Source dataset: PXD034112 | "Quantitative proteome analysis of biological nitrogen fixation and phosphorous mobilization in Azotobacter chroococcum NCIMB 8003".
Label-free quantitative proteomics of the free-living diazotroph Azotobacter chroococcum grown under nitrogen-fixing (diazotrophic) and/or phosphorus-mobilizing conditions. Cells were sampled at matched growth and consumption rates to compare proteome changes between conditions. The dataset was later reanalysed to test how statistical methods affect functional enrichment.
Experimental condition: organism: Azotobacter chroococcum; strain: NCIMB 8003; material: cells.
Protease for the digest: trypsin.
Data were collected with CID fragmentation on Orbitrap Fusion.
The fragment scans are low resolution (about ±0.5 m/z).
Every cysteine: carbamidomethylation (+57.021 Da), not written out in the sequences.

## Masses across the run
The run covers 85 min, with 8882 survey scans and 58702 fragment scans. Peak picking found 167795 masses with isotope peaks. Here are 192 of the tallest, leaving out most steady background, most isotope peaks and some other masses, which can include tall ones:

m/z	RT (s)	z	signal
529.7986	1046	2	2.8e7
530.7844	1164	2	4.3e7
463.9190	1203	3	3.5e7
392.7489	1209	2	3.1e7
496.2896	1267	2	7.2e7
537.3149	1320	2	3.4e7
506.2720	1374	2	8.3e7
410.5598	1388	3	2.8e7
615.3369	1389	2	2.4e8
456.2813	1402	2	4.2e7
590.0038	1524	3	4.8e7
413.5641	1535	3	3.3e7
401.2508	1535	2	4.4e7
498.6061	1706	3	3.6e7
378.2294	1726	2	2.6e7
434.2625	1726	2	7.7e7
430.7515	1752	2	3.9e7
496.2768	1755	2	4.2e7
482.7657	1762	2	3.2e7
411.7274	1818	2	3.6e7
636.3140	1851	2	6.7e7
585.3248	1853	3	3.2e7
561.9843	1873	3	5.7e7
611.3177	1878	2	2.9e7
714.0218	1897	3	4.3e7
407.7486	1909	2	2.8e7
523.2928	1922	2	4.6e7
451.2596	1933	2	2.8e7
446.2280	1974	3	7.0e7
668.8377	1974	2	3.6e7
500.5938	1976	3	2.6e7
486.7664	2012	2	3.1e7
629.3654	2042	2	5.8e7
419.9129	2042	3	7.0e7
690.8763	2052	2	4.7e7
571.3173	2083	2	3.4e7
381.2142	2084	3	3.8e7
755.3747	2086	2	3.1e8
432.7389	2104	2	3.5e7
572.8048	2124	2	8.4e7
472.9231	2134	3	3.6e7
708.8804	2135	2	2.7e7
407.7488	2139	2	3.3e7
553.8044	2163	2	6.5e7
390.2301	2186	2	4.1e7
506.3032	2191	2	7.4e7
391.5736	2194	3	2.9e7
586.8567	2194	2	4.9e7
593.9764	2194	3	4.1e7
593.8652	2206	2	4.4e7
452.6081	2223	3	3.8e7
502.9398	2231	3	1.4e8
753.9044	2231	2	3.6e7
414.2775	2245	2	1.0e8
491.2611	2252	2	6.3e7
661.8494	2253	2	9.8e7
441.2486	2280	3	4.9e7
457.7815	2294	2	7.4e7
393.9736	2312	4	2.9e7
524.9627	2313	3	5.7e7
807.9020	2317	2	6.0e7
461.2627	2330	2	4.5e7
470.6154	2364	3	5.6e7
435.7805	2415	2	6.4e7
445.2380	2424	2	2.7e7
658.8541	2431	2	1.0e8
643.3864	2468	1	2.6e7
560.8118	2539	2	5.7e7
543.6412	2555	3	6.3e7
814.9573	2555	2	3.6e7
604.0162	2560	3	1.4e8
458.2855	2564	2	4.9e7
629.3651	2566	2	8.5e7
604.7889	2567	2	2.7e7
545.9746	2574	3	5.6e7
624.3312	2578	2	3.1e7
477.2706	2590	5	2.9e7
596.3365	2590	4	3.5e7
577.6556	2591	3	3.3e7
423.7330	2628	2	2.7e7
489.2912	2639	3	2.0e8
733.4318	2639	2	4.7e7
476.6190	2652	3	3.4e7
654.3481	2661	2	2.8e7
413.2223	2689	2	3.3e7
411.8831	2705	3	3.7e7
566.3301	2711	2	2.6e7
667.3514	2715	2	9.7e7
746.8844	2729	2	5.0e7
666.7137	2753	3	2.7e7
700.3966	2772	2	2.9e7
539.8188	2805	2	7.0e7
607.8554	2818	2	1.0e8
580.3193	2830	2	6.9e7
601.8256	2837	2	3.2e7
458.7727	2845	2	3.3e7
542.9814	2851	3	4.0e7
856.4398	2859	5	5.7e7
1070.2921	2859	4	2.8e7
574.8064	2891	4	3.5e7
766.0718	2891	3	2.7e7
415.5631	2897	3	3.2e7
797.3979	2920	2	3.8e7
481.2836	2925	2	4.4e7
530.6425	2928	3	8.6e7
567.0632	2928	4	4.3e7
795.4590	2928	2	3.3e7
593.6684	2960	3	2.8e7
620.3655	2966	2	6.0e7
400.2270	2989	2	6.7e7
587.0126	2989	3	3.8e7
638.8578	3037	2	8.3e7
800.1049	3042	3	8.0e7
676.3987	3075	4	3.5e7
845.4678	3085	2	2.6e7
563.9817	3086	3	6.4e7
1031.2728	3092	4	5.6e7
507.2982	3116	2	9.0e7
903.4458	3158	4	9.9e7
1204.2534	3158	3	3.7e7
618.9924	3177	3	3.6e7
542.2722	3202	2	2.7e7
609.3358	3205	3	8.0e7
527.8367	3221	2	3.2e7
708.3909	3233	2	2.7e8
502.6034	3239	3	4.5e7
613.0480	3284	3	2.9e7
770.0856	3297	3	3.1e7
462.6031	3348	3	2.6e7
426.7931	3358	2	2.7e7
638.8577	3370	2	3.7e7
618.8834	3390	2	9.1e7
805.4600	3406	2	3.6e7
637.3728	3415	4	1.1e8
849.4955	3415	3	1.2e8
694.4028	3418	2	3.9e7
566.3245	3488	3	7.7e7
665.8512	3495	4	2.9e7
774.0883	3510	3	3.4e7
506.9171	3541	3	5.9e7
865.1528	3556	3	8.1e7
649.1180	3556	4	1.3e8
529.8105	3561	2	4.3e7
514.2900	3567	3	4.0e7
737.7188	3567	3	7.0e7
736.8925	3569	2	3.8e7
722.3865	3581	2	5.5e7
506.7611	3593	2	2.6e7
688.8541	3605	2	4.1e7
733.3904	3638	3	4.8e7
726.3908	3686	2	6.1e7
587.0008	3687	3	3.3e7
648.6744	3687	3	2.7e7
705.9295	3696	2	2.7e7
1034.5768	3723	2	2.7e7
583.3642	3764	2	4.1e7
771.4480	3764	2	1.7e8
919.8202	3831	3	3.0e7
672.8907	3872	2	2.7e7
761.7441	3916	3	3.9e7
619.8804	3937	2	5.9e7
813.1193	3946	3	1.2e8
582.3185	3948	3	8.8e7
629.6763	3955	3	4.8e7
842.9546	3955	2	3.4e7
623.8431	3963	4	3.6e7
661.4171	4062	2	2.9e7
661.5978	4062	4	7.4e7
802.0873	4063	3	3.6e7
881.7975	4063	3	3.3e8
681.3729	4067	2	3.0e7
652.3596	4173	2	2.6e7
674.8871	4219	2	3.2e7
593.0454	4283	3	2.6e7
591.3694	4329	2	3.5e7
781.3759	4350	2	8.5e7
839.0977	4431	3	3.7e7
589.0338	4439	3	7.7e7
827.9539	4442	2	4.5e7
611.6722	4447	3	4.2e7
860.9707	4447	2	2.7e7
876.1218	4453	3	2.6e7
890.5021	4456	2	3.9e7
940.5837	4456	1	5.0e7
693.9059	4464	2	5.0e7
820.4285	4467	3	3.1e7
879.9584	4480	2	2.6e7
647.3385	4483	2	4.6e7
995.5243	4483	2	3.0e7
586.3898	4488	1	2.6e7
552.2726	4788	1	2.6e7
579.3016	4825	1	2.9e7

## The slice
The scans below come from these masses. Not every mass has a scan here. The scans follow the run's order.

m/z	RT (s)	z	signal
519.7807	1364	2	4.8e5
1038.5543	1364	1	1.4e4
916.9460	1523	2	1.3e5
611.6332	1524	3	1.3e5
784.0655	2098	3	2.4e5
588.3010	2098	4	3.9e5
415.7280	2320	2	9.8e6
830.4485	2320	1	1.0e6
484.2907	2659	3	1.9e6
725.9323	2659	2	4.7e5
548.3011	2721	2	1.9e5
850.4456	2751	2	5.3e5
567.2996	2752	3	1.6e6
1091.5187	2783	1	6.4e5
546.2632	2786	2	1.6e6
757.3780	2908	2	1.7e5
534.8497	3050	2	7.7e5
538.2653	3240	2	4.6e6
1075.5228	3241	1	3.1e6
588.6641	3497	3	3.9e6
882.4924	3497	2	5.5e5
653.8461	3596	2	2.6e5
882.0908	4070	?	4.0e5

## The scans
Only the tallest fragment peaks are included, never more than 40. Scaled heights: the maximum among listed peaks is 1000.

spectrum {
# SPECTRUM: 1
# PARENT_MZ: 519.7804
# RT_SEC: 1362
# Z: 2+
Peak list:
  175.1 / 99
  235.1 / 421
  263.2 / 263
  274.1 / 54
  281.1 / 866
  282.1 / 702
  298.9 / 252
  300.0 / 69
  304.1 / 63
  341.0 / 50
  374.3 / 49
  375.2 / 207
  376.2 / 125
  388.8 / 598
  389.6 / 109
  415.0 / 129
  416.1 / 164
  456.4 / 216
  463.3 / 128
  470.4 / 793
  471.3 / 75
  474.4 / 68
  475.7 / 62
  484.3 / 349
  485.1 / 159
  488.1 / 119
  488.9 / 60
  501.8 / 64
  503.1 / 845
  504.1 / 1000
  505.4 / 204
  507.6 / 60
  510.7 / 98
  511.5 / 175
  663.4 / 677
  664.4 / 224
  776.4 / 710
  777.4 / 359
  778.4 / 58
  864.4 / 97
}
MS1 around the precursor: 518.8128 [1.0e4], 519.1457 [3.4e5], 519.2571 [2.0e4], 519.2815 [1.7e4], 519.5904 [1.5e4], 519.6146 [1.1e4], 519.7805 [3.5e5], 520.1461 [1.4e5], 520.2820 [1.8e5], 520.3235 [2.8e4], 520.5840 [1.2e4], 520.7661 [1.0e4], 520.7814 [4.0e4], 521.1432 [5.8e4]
Peak annotations: 175.1 is y1 +R; 304.1 is y2 +E; 375.2 is y3 +A; 663.4 is y5 +CK; 776.4 is y6 +L; 388.8 is y6 2+; 470.4 is y7 2+ +Y; 263.2 is b2 +VY; 376.2 is b3 +L; 664.4 is b5 +CK; 864.4 is b7 +AE; 235.1 is a2; 510.7 is precursor-H2O 2+; 777.4 is y6 isotope
Call: VYLCKAER
Assignment confidence: 0.99
Could also be: none found

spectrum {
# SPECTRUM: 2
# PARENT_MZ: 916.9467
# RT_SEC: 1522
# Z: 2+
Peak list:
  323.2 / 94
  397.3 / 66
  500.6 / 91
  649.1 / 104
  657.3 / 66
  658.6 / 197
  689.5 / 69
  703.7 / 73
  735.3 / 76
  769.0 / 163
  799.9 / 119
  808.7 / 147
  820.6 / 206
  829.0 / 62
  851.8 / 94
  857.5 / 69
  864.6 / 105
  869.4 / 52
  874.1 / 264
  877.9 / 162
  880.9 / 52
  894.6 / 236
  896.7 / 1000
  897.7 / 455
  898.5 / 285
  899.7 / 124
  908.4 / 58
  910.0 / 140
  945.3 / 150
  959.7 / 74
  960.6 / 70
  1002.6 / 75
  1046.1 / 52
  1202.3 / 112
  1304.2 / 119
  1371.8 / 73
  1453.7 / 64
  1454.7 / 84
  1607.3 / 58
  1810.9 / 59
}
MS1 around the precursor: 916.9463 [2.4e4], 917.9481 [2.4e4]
Peak annotations: 874.1 is y7; 945.3 is y8 +A; 658.6 is b6; 735.3 is b13 2+; 799.9 is b14 2+ +E; 864.6 is b15 2+ +E; 857.5 is y7-NH3; 323.2 is b3-H2O
Call: ARLTSEETAPERQEES
Assignment confidence: 0.99
Could also be: none found

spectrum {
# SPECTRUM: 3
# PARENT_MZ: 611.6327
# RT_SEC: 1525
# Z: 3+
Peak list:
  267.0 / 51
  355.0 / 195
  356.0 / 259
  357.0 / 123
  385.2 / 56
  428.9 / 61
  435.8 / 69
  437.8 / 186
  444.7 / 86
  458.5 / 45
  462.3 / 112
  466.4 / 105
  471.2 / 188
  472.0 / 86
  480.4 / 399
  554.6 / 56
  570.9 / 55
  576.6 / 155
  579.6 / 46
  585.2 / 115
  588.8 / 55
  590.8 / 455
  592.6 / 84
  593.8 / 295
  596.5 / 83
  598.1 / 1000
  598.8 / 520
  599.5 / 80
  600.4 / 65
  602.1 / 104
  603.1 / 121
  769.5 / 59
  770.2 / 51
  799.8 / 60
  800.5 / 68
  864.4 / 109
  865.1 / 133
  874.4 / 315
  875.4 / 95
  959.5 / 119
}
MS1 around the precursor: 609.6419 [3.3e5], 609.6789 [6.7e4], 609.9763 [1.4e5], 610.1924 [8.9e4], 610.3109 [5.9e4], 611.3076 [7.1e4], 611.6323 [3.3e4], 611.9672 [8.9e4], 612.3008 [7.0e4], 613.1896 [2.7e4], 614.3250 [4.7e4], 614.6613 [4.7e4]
Same neutral mass as scan 2, in a different charge state and at about the same time. Shared peaks include scan 2's b14 2+, b15 2+ and y7.
Peak annotations: 874.4 is y7; 437.8 is y7 2+; 444.7 is b8 2+; 959.5 is b9 +A; 480.4 is b9 2+; 593.8 is b11 2+ +PE; 799.8 is b14 2+ +RQE; 864.4 is b15 2+ +E; 576.6 is b15 3+; 769.5 is b7-H2O; 435.8 is b8-H2O 2+; 471.2 is b9-H2O 2+; 875.4 is y7 isotope
Call: ARLTSEETAPERQEES
Assignment confidence: 0.70
Could also be: none found

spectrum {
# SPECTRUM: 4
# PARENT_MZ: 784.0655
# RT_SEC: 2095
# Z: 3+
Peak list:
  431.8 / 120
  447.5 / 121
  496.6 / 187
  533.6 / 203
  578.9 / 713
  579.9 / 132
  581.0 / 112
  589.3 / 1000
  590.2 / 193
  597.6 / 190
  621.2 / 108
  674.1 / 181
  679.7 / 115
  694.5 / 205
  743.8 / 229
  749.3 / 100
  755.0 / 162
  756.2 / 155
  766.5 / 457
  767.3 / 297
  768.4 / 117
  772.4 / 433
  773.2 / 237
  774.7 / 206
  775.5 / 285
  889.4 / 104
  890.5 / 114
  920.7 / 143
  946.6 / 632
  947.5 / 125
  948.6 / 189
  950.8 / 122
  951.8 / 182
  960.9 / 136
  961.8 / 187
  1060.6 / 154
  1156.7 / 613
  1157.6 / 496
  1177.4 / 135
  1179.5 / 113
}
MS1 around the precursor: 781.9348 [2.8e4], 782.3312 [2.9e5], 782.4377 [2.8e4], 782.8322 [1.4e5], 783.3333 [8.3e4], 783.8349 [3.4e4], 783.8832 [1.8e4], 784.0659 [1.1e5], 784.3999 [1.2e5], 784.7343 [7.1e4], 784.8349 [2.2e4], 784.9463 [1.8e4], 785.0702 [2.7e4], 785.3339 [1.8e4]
Peak annotations: 889.4 is y8; 946.6 is y9 +G; 1156.7 is y11 +PI; 578.9 is y11 2+; 679.7 is y19 3+; 597.6 is b17 3+ or b11 2+; 947.5 is y9 isotope; 1157.6 is y11 isotope
Call: QGEDSRQHAGQPIGSQLEGVTR
Assignment confidence: 0.90
Could also be: none found

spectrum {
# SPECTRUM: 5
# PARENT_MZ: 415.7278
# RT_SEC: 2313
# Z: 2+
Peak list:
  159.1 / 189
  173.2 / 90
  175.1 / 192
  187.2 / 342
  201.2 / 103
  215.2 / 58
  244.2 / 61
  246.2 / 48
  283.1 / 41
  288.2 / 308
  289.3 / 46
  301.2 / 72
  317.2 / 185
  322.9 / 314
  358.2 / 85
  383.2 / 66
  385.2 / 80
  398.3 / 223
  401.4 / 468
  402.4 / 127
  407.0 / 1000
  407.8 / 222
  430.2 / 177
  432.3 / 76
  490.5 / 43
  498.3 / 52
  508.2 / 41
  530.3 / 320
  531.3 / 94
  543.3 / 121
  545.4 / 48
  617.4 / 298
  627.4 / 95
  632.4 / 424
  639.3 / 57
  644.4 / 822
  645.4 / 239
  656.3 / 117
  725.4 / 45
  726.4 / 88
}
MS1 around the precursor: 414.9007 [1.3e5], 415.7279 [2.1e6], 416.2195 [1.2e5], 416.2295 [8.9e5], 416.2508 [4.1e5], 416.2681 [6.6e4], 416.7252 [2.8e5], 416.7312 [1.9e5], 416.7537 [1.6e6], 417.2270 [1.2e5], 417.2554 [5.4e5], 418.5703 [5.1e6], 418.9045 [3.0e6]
Peak annotations: 175.1 is y1 +R; 288.2 is y2 +L; 401.4 is y3 +L; 530.3 is y4 +E; 644.4 is y5 +N; 322.9 is y5 2+; 358.2 is y6 2+ +A; 187.2 is b2 +DA; 301.2 is b3 +N; 430.2 is b4 +E; 543.3 is b5 +L; 656.3 is b6 +L; 627.4 is y5-NH3; 283.1 is b3-H2O; 639.3 is b6-NH3; 159.1 is a2; 407.0 is precursor-H2O 2+; 402.4 is y3 isotope; 531.3 is y4 isotope; 645.4 is y5 isotope
Call: DANELLR
Assignment confidence: 0.90
Could also be: none found

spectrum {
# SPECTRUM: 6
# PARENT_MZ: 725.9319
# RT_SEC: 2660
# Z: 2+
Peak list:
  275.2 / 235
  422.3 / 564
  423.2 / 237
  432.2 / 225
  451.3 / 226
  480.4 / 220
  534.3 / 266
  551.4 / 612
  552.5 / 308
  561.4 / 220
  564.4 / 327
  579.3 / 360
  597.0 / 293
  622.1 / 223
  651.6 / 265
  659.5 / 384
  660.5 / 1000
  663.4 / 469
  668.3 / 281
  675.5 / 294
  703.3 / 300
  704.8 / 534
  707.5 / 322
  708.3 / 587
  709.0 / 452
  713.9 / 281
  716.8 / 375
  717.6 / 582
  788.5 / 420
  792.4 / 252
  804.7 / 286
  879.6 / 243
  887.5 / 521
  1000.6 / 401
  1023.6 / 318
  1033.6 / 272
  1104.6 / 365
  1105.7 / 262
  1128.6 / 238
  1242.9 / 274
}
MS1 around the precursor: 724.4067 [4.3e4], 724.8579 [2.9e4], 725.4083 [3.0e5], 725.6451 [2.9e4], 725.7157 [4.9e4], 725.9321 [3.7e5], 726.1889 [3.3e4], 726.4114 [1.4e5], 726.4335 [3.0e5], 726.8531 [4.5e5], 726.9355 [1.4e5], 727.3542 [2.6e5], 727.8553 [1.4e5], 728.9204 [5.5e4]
Peak annotations: 659.5 is y6; 788.5 is y7 +E; 887.5 is y8 +V; 1000.6 is y9 +L; 1128.6 is y10 +K; 1242.9 is y11 +N; 622.1 is y11 2+; 451.3 is b4; 564.4 is b5 +L; 663.4 is b6 +V; 792.4 is b7 +E; 1033.6 is b9 +KL; 1104.6 is b10 +A; 660.5 is b12 2+ +SQ; 716.8 is precursor-H2O 2+; 1105.7 is b10 isotope
Call: AHNKLVEKLASQL
Assignment confidence: 0.99
Could also be: none found

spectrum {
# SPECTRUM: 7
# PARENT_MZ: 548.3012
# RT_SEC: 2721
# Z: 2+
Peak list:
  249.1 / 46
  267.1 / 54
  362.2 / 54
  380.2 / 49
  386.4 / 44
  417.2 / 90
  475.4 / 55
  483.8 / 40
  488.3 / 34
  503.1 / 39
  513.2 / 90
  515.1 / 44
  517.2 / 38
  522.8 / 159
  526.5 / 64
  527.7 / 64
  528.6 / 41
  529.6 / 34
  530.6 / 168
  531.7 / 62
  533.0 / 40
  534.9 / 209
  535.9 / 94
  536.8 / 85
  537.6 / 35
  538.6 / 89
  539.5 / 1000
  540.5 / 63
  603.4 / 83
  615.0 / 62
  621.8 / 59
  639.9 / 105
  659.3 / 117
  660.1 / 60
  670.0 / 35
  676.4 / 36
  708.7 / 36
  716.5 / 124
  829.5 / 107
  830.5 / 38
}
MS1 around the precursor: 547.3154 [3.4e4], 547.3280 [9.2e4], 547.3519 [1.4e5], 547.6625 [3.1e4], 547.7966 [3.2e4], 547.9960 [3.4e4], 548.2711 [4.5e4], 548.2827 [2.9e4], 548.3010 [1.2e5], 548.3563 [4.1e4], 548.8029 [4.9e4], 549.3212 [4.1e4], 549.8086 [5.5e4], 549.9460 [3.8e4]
Peak annotations: 488.3 is y4; 603.4 is y5 +D; 716.5 is y6 +L; 829.5 is y7 +L; 483.8 is y8 2+ +H; 267.1 is b2 +EH; 380.2 is b3 +L; 249.1 is b2-H2O; 362.2 is b3-H2O; 539.5 is precursor-H2O 2+; 830.5 is y7 isotope
Call: EHLLDELAR
Assignment confidence: 0.95
Could also be: none found

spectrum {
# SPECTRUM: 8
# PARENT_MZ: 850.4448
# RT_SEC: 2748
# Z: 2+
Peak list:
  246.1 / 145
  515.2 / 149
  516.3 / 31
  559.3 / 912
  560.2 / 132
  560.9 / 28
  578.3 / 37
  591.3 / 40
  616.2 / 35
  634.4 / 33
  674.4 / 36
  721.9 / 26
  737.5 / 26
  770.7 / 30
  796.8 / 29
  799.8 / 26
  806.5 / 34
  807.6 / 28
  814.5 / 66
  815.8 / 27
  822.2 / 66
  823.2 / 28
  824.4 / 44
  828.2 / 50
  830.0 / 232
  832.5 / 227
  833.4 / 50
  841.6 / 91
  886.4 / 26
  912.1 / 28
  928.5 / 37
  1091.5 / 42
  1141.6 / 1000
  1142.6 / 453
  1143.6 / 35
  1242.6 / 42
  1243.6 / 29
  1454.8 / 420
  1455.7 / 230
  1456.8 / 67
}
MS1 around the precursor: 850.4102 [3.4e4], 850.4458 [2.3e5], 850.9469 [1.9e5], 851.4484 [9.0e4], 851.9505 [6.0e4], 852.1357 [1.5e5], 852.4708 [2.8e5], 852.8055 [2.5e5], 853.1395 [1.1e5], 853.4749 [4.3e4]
Peak annotations: 246.1 is y2 +AR; 559.3 is y5 +TPD; 674.4 is y6 +D; 886.4 is y8 +LV; 578.3 is y10 2+ +LR; 822.2 is y15 2+; 814.5 is b8; 1141.6 is b11 +LVD; 1242.6 is b12 +T; 1454.8 is b14 +PD; 841.6 is precursor-H2O 2+; 560.2 is y5 isotope; 1142.6 is b11 isotope; 1243.6 is b12 isotope; 1455.7 is b14 isotope
Call: GAASEELRLVDTPDAR
Assignment confidence: 0.90
Could also be: none found

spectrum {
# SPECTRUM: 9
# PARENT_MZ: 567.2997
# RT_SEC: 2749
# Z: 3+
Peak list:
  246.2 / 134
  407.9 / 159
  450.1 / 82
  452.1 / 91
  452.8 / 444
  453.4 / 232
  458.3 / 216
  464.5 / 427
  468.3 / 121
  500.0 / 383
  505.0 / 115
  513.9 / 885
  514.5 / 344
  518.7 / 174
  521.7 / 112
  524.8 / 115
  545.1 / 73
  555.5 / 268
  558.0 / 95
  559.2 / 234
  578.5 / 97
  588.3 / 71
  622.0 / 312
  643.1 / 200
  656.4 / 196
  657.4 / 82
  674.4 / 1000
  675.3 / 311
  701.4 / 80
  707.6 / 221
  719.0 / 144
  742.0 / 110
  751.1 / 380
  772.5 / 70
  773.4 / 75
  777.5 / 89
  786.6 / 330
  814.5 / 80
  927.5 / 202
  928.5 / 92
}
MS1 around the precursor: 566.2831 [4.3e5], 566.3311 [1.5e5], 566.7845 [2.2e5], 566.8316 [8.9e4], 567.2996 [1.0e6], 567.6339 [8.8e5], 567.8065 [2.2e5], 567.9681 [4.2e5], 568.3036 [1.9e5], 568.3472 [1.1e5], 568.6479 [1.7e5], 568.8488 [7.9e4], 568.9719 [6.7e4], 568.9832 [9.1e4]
The same neutral mass as scan 8, in a different charge state and at about the same time. The peaks in common include scan 8's b8, y2, y5, y6 and y10 2+.
Peak annotations: 246.2 is y2 +AR; 458.3 is y4 +PD; 559.2 is y5 +T; 674.4 is y6 +D; 773.4 is y7 +V; 521.7 is y9 2+ +RL; 578.5 is y10 2+ +L; 643.1 is y11 2+ +E; 707.6 is y12 2+ +E; 751.1 is y13 2+ +S; 786.6 is y14 2+ +A; 524.8 is y14 3+; 545.1 is b6; 814.5 is b8 +LR; 407.9 is b8 2+; 927.5 is b9 +L; 464.5 is b9 2+; 513.9 is b10 2+ +V; 622.0 is b12 2+ +DT; 656.4 is y6-H2O; 742.0 is y13-H2O 2+; 777.5 is y14-H2O 2+; 505.0 is b10-H2O 2+; 719.0 is b14-H2O 2+; 657.4 is y6-H2O isotope; 675.3 is y6 isotope; 928.5 is b9 isotope
Call: GAASEELRLVDTPDAR
Assignment confidence: 0.99
Could also be: none found

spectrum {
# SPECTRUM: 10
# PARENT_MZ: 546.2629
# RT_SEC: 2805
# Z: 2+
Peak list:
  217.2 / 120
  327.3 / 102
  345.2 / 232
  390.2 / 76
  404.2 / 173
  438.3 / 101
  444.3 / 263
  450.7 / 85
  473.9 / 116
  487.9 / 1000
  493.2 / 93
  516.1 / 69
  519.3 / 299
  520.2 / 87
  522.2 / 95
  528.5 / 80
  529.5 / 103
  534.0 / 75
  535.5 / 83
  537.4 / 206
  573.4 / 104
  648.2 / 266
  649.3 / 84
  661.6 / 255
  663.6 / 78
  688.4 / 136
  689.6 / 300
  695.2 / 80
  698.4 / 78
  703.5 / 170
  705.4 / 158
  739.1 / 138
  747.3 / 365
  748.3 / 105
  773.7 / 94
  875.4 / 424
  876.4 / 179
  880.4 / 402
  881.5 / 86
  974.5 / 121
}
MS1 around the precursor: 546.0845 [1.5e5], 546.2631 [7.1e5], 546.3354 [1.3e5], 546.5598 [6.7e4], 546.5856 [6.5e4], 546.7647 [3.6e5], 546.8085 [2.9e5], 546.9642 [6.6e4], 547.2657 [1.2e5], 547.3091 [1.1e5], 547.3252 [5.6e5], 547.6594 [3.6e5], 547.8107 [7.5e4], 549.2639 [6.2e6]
Peak annotations: 217.2 is y2 +VV; 345.2 is y3 +Q; 444.3 is y4 +V; 573.4 is y5 +E; 688.4 is y6 +D; 404.2 is b4; 519.3 is b5 +D; 648.2 is b6 +E; 747.3 is b7 +V; 875.4 is b8 +Q; 974.5 is b9 +V; 327.3 is y3-H2O; 537.4 is precursor-H2O 2+; 520.2 is b5 isotope; 649.3 is b6 isotope; 748.3 is b7 isotope; 876.4 is b8 isotope
Call: GM(ox)QADEVQVV
Assignment confidence: 0.99
Could also be: none found

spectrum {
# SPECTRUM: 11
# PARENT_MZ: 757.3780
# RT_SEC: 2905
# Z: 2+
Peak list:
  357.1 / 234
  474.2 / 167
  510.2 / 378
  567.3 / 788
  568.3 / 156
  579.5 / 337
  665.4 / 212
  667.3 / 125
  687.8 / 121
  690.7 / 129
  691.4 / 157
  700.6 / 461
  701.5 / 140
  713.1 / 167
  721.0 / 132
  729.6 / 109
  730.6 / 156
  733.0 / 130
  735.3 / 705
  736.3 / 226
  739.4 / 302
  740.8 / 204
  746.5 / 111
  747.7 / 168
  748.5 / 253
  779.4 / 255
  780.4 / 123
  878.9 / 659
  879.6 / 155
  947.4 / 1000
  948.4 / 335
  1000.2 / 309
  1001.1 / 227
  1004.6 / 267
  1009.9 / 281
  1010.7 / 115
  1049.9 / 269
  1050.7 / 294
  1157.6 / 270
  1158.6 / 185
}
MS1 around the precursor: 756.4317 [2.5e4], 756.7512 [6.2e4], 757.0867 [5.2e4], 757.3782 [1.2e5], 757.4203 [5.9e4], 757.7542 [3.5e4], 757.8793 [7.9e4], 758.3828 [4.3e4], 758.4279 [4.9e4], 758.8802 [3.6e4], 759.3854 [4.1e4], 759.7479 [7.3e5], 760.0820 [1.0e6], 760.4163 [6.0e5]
Peak annotations: 510.2 is y4; 735.3 is y6 +PQ; 947.4 is y8 +PD; 474.2 is y8 2+; 1157.6 is y10 +PL; 579.5 is y10 2+; 665.4 is y12 2+ +GD; 357.1 is b4; 567.3 is b6 +PL; 779.4 is b8 +PD; 1004.6 is b10 +PQ; 748.5 is precursor-H2O 2+; 568.3 is b6 isotope; 736.3 is y6 isotope; 780.4 is b8 isotope; 948.4 is y8 isotope; 1158.6 is y10 isotope
Call: LAGDPLPDPQPQEH
Assignment confidence: 0.90
Could also be: none found

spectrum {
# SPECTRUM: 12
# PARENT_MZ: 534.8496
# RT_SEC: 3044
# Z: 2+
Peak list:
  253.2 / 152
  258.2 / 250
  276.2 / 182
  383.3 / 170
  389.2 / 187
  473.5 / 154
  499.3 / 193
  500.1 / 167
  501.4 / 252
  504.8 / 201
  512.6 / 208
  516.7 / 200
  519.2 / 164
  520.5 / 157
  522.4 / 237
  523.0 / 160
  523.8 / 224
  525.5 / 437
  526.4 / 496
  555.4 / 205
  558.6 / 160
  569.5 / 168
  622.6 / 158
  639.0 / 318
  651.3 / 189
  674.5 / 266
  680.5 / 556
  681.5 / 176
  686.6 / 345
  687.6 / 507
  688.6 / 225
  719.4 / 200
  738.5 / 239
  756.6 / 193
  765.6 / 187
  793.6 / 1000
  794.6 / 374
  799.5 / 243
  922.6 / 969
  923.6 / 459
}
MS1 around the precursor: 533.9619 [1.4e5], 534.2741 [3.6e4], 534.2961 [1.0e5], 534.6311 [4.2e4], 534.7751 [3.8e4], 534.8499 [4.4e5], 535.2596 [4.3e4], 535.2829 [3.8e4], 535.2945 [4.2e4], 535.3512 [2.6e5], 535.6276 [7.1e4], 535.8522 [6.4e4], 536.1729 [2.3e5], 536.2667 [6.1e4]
Peak annotations: 276.2 is y2 +EK; 389.2 is y3 +L; 686.6 is y6 +PSL; 799.5 is y7 +L; 383.3 is b3 +IRL; 680.5 is b6 +PSL; 793.6 is b7 +L; 922.6 is b8 +E; 258.2 is y2-H2O; 253.2 is b2-NH3; 765.6 is a7; 525.5 is precursor-H2O 2+; 681.5 is b6 isotope; 794.6 is b7 isotope; 923.6 is b8 isotope
Call: IRLPSLLEK
Assignment confidence: 0.80
Could also be: none found

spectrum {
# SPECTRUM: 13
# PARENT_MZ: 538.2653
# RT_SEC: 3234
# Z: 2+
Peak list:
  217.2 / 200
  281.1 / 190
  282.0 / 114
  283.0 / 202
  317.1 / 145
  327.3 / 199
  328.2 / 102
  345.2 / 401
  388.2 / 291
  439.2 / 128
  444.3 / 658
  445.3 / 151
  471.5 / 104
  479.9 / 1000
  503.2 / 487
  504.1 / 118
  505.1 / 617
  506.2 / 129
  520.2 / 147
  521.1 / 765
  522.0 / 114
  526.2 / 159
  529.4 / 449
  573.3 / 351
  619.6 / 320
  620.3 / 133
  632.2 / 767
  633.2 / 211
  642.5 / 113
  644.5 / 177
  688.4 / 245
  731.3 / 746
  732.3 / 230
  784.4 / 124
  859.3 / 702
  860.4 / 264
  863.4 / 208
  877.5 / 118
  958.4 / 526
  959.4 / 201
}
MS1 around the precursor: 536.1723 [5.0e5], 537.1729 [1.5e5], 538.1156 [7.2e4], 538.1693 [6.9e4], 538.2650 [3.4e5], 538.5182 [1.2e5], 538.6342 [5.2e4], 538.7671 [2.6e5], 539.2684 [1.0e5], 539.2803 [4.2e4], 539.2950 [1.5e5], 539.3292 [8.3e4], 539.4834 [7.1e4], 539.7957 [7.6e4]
Against scan 10, this peptide measures about 16.00 Da lighter. Shared peaks include scan 10's y2, y3, y4, y5 and y6. Shifted by that mass: that scan's b4 to 388.2, b5 to 503.2, b6 to 632.2, b7 to 731.3, b8 to 859.3.
Peak annotations: 217.2 is y2 +VV; 345.2 is y3 +Q; 444.3 is y4 +V; 573.3 is y5 +E; 688.4 is y6 +D; 317.1 is b3 +GMQ; 388.2 is b4 +A; 503.2 is b5 +D; 632.2 is b6 +E; 731.3 is b7 +V; 859.3 is b8 +Q; 958.4 is b9 +V; 327.3 is y3-H2O; 529.4 is precursor-H2O 2+; 445.3 is y4 isotope; 504.1 is b5 isotope; 633.2 is b6 isotope; 732.3 is b7 isotope; 860.4 is b8 isotope; 959.4 is b9 isotope
Call: GMQADEVQVV
Assignment confidence: 0.99
Could also be: none found

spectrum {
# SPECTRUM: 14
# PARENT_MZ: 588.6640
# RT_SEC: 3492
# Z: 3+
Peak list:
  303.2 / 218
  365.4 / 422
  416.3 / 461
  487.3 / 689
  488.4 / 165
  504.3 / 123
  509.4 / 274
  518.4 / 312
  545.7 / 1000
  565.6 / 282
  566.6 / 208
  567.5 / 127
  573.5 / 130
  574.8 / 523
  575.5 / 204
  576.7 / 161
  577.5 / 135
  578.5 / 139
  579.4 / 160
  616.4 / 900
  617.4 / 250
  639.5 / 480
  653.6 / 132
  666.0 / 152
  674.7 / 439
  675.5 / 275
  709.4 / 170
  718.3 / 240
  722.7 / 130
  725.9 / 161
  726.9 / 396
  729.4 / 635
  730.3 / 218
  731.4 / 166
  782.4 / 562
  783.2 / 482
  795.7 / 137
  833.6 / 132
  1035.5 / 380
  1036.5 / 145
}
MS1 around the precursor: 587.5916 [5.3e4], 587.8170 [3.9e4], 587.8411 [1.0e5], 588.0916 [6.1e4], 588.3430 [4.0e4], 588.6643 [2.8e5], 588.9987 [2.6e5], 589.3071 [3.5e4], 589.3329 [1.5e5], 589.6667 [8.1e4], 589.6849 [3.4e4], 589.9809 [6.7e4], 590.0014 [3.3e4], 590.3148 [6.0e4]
Peak annotations: 303.2 is y2 +QR; 416.3 is y3 +L; 487.3 is y4 +A; 616.4 is y5 +E; 729.4 is y6 +I; 365.4 is y6 2+; 545.7 is y9 2+ +FTI; 653.6 is y11 2+ +SK; 718.3 is y12 2+ +E; 782.4 is y13 2+ +E; 1035.5 is b9; 518.4 is b9 2+; 574.8 is b10 2+ +I; 639.5 is b11 2+ +E; 674.7 is b12 2+ +A; 795.7 is b14 2+ +LQ; 509.4 is b9-H2O 2+; 666.0 is b12-H2O 2+; 488.4 is y4 isotope; 617.4 is y5 isotope; 730.3 is y6 isotope; 1036.5 is b9 isotope
Call: VTEESKFTIIEALQR
Assignment confidence: 0.99
Could also be: none found

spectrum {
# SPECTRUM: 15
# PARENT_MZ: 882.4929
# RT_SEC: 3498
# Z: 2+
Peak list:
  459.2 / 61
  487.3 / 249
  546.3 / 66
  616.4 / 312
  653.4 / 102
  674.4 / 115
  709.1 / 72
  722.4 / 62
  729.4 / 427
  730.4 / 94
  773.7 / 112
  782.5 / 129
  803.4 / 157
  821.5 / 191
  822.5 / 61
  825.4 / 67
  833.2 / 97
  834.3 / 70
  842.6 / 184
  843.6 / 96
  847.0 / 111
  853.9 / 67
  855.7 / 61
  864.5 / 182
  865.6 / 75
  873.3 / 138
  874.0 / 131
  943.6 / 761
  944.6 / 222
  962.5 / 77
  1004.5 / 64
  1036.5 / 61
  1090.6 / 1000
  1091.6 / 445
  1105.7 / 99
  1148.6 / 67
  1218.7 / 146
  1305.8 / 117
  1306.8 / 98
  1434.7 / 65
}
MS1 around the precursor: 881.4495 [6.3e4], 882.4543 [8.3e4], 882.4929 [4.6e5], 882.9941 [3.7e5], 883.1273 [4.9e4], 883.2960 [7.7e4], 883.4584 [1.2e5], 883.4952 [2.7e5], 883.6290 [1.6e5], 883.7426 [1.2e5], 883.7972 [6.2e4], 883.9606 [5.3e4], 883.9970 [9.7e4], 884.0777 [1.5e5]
Same neutral mass as scan 14, at another charge and at about the same time. Recurring here: that scan's y4, y5, y6, y11 2+ and y13 2+.
Peak annotations: 487.3 is y4; 616.4 is y5 +E; 729.4 is y6 +I; 842.6 is y7 +I; 943.6 is y8 +T; 1090.6 is y9 +F; 1218.7 is y10 +K; 1305.8 is y11 +S; 653.4 is y11 2+; 1434.7 is y12 +E; 782.5 is y13 2+ +E; 833.2 is y14 2+ +T; 459.2 is b4; 546.3 is b5 +S; 674.4 is b6 +K; 821.5 is b7 +F; 1148.6 is b10 +TII; 825.4 is y7-NH3; 709.1 is y12-H2O 2+; 773.7 is y13-H2O 2+; 803.4 is b7-H2O; 873.3 is precursor-H2O 2+; 730.4 is y6 isotope; 822.5 is b7 isotope; 843.6 is y7 isotope; 944.6 is y8 isotope; 1091.6 is y9 isotope; 1306.8 is y11 isotope
Call: VTEESKFTIIEALQR
Assignment confidence: 0.99
Could also be: none found

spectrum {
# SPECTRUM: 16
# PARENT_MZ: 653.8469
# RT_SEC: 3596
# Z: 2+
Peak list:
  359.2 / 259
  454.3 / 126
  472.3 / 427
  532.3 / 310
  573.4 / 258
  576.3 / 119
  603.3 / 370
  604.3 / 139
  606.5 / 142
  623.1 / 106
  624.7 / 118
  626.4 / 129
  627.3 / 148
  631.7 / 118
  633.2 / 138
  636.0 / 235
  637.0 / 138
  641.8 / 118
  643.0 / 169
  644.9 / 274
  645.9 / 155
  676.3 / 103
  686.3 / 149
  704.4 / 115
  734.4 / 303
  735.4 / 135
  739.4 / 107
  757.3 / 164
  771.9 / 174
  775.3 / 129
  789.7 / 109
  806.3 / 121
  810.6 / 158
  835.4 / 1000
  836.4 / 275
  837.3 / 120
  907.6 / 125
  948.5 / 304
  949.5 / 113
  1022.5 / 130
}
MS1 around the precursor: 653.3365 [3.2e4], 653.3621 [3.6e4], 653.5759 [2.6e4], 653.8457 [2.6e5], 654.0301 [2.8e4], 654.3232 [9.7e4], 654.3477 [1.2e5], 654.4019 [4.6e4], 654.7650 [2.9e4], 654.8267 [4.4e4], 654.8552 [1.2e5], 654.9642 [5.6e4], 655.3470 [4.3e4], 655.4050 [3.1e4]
Peak annotations: 532.3 is y4; 603.3 is y5 +A; 734.4 is y6 +M; 835.4 is y7 +T; 948.5 is y8 +I; 359.2 is b4; 472.3 is b5 +I; 573.4 is b6 +T; 704.4 is b7 +M; 775.3 is b8 +A; 454.3 is b5-H2O; 686.3 is b7-H2O; 757.3 is b8-H2O; 644.9 is precursor-H2O 2+; 604.3 is y5 isotope; 735.4 is y6 isotope; 836.4 is y7 isotope; 949.5 is y8 isotope
Call: SSALITMADIER
Assignment confidence: 0.90
Could also be: none found

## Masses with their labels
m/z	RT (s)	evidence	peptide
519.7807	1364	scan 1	VYLCKAER
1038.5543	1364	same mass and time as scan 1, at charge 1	VYLCKAER
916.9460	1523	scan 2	ARLTSEETAPERQEES
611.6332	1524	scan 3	ARLTSEETAPERQEES (uncertain)
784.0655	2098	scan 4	QGEDSRQHAGQPIGSQLEGVTR
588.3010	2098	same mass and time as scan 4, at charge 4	QGEDSRQHAGQPIGSQLEGVTR
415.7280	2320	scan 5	DANELLR
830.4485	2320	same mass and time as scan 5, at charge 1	DANELLR
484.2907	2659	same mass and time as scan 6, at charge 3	AHNKLVEKLASQL
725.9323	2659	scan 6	AHNKLVEKLASQL
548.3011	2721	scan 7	EHLLDELAR
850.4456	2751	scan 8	GAASEELRLVDTPDAR
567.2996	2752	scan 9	GAASEELRLVDTPDAR
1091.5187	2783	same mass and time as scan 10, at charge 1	GM(ox)QADEVQVV
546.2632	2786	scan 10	GM(ox)QADEVQVV
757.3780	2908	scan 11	LAGDPLPDPQPQEH
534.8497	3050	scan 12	IRLPSLLEK (uncertain)
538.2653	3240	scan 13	GMQADEVQVV
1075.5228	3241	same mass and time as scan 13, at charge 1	GMQADEVQVV
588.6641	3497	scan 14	VTEESKFTIIEALQR
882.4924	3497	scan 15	VTEESKFTIIEALQR
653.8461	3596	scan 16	SSALITMADIER
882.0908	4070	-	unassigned